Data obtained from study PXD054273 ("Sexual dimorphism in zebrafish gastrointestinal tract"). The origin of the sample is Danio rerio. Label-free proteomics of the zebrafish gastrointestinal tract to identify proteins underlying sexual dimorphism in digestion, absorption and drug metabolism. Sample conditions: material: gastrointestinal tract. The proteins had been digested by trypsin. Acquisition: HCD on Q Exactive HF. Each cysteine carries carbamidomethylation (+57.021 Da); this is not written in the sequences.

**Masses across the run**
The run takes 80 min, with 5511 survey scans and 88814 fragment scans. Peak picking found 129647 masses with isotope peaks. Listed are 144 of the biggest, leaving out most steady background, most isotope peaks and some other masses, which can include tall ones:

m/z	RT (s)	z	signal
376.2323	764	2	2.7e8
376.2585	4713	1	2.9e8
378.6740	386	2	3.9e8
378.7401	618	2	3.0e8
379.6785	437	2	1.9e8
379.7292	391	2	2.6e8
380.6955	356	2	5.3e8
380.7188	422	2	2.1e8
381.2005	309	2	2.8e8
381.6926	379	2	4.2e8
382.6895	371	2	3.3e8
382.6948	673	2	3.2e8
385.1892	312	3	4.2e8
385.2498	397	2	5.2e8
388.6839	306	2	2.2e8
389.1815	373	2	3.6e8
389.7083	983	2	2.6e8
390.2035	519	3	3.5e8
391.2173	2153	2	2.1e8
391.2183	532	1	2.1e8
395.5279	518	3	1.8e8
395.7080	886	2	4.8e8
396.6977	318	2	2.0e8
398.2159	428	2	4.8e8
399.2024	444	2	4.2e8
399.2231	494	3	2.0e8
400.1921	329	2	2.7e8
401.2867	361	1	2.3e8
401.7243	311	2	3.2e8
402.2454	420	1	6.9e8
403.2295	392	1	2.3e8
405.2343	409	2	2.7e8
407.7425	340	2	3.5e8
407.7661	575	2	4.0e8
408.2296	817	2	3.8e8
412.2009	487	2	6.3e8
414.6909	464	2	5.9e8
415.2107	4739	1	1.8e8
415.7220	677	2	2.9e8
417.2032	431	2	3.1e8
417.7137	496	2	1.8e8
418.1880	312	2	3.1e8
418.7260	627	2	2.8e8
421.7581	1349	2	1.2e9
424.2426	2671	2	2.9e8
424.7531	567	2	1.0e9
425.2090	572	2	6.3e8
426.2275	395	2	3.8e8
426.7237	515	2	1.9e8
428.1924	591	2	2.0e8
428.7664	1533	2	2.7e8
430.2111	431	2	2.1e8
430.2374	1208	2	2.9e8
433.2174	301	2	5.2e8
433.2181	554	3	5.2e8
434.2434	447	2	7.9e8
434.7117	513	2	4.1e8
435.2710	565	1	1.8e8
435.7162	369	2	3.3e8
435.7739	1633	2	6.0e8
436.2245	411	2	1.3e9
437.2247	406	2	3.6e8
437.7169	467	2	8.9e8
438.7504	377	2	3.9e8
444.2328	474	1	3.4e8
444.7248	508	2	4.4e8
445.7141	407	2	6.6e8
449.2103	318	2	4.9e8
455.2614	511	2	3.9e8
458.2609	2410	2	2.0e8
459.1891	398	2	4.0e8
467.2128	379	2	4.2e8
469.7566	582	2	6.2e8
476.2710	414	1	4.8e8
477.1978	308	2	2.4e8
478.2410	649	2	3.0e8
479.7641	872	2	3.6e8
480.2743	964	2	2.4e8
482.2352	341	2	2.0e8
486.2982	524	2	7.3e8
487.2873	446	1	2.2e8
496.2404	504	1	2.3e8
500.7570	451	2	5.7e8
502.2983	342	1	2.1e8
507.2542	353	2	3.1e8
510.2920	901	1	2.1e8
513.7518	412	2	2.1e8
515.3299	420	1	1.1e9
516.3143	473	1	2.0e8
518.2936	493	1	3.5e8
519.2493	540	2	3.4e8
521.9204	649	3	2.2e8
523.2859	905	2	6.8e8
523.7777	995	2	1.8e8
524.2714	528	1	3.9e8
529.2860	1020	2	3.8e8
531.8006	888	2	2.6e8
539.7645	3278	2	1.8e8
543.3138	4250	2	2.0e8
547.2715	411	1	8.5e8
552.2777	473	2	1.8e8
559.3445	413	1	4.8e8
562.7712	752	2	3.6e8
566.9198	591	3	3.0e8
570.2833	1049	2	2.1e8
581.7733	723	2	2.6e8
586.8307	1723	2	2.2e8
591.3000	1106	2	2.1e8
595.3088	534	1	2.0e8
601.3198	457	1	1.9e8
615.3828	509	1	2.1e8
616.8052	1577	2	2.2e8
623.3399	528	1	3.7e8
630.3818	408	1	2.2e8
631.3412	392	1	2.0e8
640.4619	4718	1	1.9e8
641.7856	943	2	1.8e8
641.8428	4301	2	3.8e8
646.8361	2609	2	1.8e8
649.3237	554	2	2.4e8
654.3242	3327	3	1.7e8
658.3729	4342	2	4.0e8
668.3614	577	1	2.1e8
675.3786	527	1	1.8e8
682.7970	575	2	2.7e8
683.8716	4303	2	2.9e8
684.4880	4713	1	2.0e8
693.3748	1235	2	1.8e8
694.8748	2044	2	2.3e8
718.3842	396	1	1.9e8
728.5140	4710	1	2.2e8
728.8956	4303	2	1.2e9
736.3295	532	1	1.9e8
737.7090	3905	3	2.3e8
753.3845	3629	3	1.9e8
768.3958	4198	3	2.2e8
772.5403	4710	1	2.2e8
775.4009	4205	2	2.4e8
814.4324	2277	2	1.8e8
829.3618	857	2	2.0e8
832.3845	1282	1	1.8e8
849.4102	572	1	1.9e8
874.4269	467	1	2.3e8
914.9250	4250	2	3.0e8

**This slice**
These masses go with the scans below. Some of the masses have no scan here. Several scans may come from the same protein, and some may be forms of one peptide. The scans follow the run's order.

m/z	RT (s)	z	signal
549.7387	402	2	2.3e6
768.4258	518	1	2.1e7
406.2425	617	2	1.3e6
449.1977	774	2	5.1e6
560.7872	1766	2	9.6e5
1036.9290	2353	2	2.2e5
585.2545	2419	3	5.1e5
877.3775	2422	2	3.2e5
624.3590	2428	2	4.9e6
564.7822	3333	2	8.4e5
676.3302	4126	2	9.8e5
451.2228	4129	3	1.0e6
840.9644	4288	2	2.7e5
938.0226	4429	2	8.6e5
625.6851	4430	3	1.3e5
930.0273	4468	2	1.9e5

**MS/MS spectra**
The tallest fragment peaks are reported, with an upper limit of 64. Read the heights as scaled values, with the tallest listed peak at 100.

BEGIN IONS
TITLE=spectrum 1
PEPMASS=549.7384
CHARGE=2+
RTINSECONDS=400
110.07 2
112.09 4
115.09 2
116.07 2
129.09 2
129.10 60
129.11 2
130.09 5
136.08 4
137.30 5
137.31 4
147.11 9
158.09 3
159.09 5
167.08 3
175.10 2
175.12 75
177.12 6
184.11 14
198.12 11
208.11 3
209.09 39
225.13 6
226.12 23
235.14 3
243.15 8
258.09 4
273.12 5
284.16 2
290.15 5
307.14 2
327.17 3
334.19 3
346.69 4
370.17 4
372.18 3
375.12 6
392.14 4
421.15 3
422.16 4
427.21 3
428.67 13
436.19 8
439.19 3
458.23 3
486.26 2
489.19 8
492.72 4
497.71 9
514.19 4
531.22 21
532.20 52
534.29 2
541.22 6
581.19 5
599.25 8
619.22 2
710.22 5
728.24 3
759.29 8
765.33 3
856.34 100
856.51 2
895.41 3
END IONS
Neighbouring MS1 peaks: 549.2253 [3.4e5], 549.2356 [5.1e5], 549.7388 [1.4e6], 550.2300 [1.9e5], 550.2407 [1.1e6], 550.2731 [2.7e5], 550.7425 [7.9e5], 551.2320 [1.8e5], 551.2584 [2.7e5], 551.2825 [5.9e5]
Peaks accounted for: y6 (856.34), y1-H2O (129.10), b2-NH3 (226.12), y6^2+ (428.67), y1 (147.11), y4 (599.25), y3 (436.19), b2 (243.15), y5 (759.29), b2-H2O (225.13), precursor-NH3^2+ (541.22), y1-NH3 (130.09), internal PCYCE (710.22), internal PCYC (581.19), y7^2+ (492.72), immonium Y (136.08)
Matches: {"NKPCYCEK": "99%"}
From: glutathione transferase (gstm.3, B8JIS5)

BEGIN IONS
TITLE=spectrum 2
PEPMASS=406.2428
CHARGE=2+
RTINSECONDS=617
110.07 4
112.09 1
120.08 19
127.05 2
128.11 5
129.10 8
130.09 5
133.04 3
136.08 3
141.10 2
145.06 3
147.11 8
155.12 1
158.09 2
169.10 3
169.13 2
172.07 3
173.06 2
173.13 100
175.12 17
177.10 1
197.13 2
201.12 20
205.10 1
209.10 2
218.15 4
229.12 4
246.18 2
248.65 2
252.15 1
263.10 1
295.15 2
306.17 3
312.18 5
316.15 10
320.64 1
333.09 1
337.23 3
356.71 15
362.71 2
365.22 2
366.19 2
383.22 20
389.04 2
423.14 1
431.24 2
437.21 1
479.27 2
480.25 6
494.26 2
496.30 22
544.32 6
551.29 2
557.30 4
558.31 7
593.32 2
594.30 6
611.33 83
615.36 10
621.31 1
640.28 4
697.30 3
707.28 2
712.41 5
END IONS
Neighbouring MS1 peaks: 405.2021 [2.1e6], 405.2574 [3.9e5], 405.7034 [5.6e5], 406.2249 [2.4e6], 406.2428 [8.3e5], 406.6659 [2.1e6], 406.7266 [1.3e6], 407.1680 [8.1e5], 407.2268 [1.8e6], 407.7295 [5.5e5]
Peaks accounted for: y1 (175.12), y6^2+ (356.71), y5 (615.36), y4 (544.32), y6 (712.41), a2 (169.13), y3 (431.24), b2 (197.13), y1-NH3 (158.09), immonium R-NH3 (112.09)
Matches: {"VPAIQQR": "85%", "TLTLAHR": "5%"}
From: WASH complex subunit 3 (washc3, Q5RGJ6)
Probably mixed in: DGCDFAK, 2+, precursor 406.67. Ions: y1 (147.11), b2 (173.06), y2 (218.15), b3 (333.09), y3 (365.22), y4 (480.25), y5 (640.28), y6 (697.30)

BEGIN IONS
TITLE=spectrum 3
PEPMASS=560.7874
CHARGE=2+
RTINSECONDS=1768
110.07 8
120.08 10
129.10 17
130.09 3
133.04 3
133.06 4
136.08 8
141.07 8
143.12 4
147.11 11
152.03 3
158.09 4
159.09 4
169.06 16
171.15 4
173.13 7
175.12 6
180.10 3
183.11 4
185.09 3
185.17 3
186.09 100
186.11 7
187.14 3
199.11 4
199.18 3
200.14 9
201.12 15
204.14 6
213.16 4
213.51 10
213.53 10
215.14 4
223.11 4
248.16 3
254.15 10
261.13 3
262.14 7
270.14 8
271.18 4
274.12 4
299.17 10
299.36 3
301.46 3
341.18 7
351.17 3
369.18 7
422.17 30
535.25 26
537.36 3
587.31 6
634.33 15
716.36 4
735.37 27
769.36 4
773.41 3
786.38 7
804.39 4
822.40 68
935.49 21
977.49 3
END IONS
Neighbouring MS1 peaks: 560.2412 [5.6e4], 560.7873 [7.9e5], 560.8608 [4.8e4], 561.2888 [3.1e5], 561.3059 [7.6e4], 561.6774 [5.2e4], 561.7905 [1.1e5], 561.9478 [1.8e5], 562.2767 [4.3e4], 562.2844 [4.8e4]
Peaks accounted for: b2 (186.09), y7 (822.40), y3 (422.17), y6 (735.37), y4 (535.25), y8 (935.49), y1-H2O (129.10), b2-NH3 (169.06), internal IS (201.12), y5 (634.33), y1 (147.11), b3 (299.17), y2 (262.14), b4-NH3 (369.18), internal IS-CO (173.13), internal VI (213.16), a2 (158.09), a3 (271.18), internal IS-H2O (183.11), internal IC (274.12), y7-H2O (804.39), y1-NH3 (130.09), immonium C(cam) (133.04), internal VI-CO (185.17)
Matches: {"ANISTVICDK": "99%"}
From: Long-chain-fatty-acid--CoA ligase 5 isoform X1 (acsl5, A0AC58GVC4)

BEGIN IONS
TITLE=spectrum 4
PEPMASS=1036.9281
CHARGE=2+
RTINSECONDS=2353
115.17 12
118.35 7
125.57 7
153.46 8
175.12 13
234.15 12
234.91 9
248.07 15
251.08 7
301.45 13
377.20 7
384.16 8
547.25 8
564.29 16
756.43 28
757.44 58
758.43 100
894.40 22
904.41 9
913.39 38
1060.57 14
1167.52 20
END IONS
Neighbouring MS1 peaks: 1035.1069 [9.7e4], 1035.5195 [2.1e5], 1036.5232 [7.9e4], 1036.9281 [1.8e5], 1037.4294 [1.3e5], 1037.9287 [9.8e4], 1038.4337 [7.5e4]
Peaks accounted for: y16^2+ (913.39), y8 (894.40), y10 (1167.52), y5 (564.29), b2 (248.07), y2 (234.15), y16-H2O^2+ (904.41), y5-NH3 (547.25), internal PDGN (384.16)
Matches: {"SCPDGNFQCIDSQGCISK": "90%"}
From: MAM and LDL-receptor class A domain-containing protein 1 (si:ch211-106h4.4, A0AC58HM55)

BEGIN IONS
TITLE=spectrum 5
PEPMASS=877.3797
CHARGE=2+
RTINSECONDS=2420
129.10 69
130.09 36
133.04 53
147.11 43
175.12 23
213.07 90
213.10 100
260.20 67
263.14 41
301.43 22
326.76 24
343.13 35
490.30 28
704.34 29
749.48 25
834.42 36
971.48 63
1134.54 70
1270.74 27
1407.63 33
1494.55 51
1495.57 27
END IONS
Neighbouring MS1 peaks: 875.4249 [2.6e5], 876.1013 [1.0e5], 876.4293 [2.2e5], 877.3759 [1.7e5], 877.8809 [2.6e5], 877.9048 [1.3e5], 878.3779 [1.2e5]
Peaks accounted for: y9 (1134.54), y1-H2O (129.10), y2 (260.20), y8 (971.48), immonium C(cam) (133.04), b12 (1494.55), y1 (147.11), y7 (834.42), y1-NH3 (130.09), y11 (1407.63), y11^2+ (704.34), y4 (490.30)
Matches: {"DACSWYHDQTTEIK": "99%"}
From: MAM and LDL-receptor class A domain-containing protein 1 (si:ch211-106h4.4, A0AC58HM55)

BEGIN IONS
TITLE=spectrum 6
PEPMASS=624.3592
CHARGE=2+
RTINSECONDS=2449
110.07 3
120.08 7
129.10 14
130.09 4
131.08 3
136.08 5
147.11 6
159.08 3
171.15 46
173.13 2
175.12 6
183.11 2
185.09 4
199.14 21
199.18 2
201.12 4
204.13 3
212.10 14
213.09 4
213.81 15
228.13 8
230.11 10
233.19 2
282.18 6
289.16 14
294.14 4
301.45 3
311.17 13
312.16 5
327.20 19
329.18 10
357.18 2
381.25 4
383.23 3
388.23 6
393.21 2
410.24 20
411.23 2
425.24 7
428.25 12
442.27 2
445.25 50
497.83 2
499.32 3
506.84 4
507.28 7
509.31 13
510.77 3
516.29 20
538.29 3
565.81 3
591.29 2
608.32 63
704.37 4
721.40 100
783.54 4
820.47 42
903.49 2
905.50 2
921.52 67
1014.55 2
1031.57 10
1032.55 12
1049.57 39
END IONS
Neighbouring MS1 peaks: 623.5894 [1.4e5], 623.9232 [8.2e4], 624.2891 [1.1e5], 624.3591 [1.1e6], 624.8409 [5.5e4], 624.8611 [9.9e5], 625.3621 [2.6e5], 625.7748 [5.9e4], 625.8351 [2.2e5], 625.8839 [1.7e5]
Peaks accounted for: y7 (721.40), y9 (921.52), y6 (608.32), y5 (445.25), a2 (171.15), y8 (820.47), y10 (1049.57), b2 (199.14), y10-H2O^2+ (516.29), b4-H2O (410.24), b3 (327.20), y3 (289.16), internal QT-H2O (212.10), internal VQT-H2O (311.17), b5-H2O (509.31), y10-NH3 (1032.55), b4 (428.25), internal VQT (329.18), internal QT (230.11), y10-H2O (1031.57), internal VQ (228.13), y1 (175.12), y4 (388.23), immonium Y (136.08), internal TV (201.12), y7-NH3 (704.37), internal TV-CO (173.13), y6-NH3 (591.29), internal TV-H2O (183.11), internal QTVL (442.27)
Matches: {"VVQTVLYGVGGR": "99%"}
From: Long-chain-fatty-acid--CoA ligase 5 isoform X1 (acsl5, A0AC58GVC4)

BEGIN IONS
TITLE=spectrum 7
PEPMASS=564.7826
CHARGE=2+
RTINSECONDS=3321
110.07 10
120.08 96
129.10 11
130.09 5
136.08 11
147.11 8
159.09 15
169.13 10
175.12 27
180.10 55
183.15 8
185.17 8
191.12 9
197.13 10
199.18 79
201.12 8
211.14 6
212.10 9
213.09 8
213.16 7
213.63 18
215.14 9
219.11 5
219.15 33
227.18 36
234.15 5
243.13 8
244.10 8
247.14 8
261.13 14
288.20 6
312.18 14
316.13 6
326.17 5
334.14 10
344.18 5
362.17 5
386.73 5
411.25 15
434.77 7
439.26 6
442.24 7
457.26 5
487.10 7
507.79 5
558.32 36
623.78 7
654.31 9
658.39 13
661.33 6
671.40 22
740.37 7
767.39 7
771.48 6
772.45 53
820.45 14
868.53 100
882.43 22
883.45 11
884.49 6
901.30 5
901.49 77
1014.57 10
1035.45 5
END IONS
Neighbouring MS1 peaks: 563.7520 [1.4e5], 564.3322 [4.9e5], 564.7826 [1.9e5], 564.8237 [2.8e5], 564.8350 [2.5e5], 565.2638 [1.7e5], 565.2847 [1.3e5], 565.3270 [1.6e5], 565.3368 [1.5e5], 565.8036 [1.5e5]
Peaks accounted for: immonium F (120.08), a2 (219.15), y8 (882.43), y1-H2O (129.10), y6 (654.31), y1 (147.11), b2 (247.14), y7 (767.39), y1-NH3 (130.09), y2 (234.15), b3 (362.17)
Matches: {"FVDLSFADSK": "99%"}
From: MAM and LDL-receptor class A domain-containing protein 1 (si:ch211-106h4.4, A0AC58HM55)
Probably mixed in: LLETLFVHR, 2+, precursor 564.33. Ions: y1 (175.12), b2 (227.18), y2 (312.18), y3 (411.25), b4 (457.26), y4 (558.32), y5 (671.40), y6 (772.45), y7 (901.49)

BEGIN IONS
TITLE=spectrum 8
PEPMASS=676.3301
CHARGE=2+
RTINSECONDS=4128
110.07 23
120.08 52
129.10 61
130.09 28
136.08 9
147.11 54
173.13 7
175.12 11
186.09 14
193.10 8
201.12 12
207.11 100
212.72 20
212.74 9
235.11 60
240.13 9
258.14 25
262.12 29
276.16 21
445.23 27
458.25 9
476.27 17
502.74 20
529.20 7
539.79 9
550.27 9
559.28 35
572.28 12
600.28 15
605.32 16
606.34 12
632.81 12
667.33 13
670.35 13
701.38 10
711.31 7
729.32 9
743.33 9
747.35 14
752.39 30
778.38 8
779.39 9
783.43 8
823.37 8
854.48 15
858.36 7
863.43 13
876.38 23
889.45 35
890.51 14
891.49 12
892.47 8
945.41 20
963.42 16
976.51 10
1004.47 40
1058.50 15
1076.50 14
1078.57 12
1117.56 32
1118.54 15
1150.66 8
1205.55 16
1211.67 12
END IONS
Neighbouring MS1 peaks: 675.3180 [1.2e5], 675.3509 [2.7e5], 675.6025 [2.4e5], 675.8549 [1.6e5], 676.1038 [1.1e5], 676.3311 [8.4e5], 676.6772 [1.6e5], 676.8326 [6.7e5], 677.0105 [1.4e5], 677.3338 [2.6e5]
Peaks accounted for: a2 (207.11), y1-H2O (129.10), b2 (235.11), y1 (147.11), immonium F (120.08), y8 (1004.47), y7 (889.45), y9^2+ (559.28), y9 (1117.56), y6 (752.39), y1-NH3 (130.09), y7^2+ (445.23), y2-H2O (258.14), immonium H (110.07), b7 (876.38), y2 (276.16), y8^2+ (502.74), b8-H2O (945.41), y4 (476.27), y5 (605.32), b8 (963.42), b10 (1205.55), b9-H2O (1058.50), b5 (600.28), b6 (747.35), b9 (1076.50), precursor-H2O^2+ (667.33), y10^2+ (632.81), internal SL (201.12), y9-H2O^2+ (550.27), internal DHFE (529.20), internal SL-CO (173.13)
Matches: {"SFLDHFESLEK": "99%"}
From: glutathione transferase (gstm.3, B8JIS5)

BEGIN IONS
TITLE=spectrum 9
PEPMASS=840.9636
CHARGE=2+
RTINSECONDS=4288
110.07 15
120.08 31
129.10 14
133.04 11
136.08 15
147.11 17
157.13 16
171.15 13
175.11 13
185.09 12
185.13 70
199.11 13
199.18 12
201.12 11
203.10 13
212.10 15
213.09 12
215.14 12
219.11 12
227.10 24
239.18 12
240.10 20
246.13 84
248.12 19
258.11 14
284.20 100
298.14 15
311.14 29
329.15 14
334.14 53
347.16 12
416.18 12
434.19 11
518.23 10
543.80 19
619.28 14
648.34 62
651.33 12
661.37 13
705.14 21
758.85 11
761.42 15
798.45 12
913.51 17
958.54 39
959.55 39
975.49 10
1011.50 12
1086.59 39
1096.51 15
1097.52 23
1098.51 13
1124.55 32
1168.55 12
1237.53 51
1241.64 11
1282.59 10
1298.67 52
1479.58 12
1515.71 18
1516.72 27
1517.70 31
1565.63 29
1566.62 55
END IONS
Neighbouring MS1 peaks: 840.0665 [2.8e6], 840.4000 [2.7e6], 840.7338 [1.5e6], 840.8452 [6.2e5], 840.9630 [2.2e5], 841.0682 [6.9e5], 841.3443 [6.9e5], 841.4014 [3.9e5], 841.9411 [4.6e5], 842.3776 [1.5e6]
Peaks accounted for: b3 (284.20), b2 (185.13), y6 (648.34), y12 (1298.67), y10 (1086.59), immonium F (120.08), y10^2+ (543.80), y1 (147.11), a2 (157.13), y7 (761.42), y1-H2O (129.10), internal PDPEVL (651.33)
Matches: {"AIVVPDPEVLPGFAEK": "90%"}
From: Long-chain-fatty-acid--CoA ligase 5 isoform X1 (acsl5, A0AC58GVC4)

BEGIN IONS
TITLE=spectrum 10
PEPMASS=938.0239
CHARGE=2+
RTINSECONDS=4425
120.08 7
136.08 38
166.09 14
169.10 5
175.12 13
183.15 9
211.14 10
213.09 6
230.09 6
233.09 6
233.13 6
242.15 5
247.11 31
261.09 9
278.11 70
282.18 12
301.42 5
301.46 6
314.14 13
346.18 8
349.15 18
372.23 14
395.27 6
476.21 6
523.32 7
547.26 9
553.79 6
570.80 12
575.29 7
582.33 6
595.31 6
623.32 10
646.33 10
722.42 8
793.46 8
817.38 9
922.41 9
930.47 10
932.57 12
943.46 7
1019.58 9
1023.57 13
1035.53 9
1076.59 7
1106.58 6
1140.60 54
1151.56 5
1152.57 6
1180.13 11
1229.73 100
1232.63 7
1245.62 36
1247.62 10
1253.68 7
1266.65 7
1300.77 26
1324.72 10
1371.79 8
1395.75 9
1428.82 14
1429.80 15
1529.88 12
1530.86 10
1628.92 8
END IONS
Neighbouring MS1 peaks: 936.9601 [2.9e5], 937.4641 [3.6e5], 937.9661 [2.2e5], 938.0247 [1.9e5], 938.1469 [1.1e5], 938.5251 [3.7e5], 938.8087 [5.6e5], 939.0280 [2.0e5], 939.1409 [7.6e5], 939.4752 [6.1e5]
Peaks accounted for: y11 (1229.73), b2 (247.11), y12 (1300.77), y14 (1428.82), y1 (175.12), b3-CH4SO (282.18), y15 (1529.88), y8 (932.57), b7 (646.33), y9 (1019.58), y16 (1628.92), b3 (346.18), y13 (1371.79), b6 (575.29), immonium F (120.08), b7-CH4SO (582.33)
Matches: {"VM[+15.9949]VTGAAPISPSVLTFLR": "99%"}
From: Long-chain-fatty-acid--CoA ligase 5 isoform X1 (acsl5, A0AC58GVC4)

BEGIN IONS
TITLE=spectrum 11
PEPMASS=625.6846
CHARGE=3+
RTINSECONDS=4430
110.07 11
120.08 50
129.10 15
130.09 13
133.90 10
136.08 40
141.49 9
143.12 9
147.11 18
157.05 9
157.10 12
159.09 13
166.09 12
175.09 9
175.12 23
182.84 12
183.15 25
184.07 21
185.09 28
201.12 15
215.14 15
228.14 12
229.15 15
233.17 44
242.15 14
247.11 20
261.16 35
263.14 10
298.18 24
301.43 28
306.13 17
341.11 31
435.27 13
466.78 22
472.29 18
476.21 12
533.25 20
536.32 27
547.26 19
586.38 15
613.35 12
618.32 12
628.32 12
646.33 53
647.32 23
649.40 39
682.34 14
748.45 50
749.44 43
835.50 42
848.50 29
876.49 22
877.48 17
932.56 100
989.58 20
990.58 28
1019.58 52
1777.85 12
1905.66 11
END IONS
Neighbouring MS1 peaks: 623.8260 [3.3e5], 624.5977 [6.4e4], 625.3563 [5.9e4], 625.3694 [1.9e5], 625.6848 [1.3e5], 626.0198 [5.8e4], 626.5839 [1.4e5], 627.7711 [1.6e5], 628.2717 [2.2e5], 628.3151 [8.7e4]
Same neutral mass as scan 10, at another charge and at about the same time. The peaks in common include scan 10's b2, b7, y1, y8 and y9.
Peaks accounted for: y8 (932.56), b7 (646.33), y9 (1019.58), immonium F (120.08), y7 (835.50), y5 (649.40), y4 (536.32), internal PIS (298.18), y1 (175.12), y8^2+ (466.78), b2 (247.11), y3 (435.27), b7-H2O (628.32)
Matches: {"VM[+15.9949]VTGAAPISPSVLTFLR": "99%"}
From: Long-chain-fatty-acid--CoA ligase 5 isoform X1 (acsl5, A0AC58GVC4)

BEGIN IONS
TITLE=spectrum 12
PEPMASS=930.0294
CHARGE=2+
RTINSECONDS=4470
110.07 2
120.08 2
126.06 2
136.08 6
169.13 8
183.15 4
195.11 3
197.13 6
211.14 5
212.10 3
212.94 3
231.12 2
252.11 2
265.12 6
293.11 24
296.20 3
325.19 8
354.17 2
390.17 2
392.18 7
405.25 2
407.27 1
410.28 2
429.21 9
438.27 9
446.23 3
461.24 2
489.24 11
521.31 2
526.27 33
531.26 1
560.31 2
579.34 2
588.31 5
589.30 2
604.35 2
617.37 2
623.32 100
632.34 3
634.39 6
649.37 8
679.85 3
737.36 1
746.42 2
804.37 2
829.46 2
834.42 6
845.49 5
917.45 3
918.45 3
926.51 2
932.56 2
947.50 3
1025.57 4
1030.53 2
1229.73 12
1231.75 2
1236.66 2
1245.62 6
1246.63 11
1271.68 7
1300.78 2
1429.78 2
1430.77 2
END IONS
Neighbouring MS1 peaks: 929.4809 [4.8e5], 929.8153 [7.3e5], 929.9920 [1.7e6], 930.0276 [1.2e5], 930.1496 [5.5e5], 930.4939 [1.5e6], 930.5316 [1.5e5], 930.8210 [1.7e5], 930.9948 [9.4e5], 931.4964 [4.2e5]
Relative to scan 10, the neutral mass is about 15.99 Da lighter. Shared peaks include that scan's y8, y11 and y12. Shifted by that mass: scan 10's b2 to 231.12.
Peaks accounted for: y11 (1229.73), y12 (1300.78), y8 (932.56), b2 (231.12), immonium F (120.08)
Matches: {"VMVTGAAPISPSVLTFLR": "60%"}
From: Long-chain-fatty-acid--CoA ligase 5 isoform X1 (acsl5, A0AC58GVC4), if the peptide is right
Probably mixed in: HNAPDTPALLQQAALPLLTNEDCKR, 3+, precursor 929.48. Ions: b2 (252.11), b8 (804.37), b9 (917.45), b10 (1030.53), y10 (1245.62)

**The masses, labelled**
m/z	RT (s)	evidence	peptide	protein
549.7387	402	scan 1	NKPCYCEK	gstm.3
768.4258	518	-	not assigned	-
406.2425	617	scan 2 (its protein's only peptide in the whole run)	VPAIQQR	washc3 (rests on one peptide)
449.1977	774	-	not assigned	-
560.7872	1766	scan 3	ANISTVICDK	acsl5
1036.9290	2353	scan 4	SCPDGNFQCIDSQGCISK	si:ch211-106h4.4
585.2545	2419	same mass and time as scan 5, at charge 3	DACSWYHDQTTEIK	si:ch211-106h4.4
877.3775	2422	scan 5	DACSWYHDQTTEIK	si:ch211-106h4.4
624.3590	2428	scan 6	VVQTVLYGVGGR	acsl5
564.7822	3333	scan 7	FVDLSFADSK	si:ch211-106h4.4
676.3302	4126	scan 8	SFLDHFESLEK	gstm.3
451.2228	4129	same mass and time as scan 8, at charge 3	SFLDHFESLEK	gstm.3
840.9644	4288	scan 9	AIVVPDPEVLPGFAEK	acsl5
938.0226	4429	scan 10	VM[+15.9949]VTGAAPISPSVLTFLR	acsl5
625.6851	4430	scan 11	VM[+15.9949]VTGAAPISPSVLTFLR	acsl5
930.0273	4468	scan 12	VMVTGAAPISPSVLTFLR (uncertain)	acsl5, if the peptide is right

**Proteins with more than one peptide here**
- Scans 1 and 8: 2 peptides of glutathione transferase (gstm.3, B8JIS5). These scans cover residues 122-129 and 182-192 of its 219 residues.
- Scans 3, 6, 9, 10 and 11: 4 peptides of Long-chain-fatty-acid--CoA ligase 5 isoform X1 (acsl5, A0AC58GVC4). These scans cover residues 178-187, 314-325, 415-432 and 584-599 of its 681 residues. Scan 12 may belong here too.
- Scans 4, 5 and 7: 3 peptides of MAM and LDL-receptor class A domain-containing protein 1 (si:ch211-106h4.4, A0AC58HM55). These scans cover residues 5-22, 216-229 and 324-333 of its 2390 residues.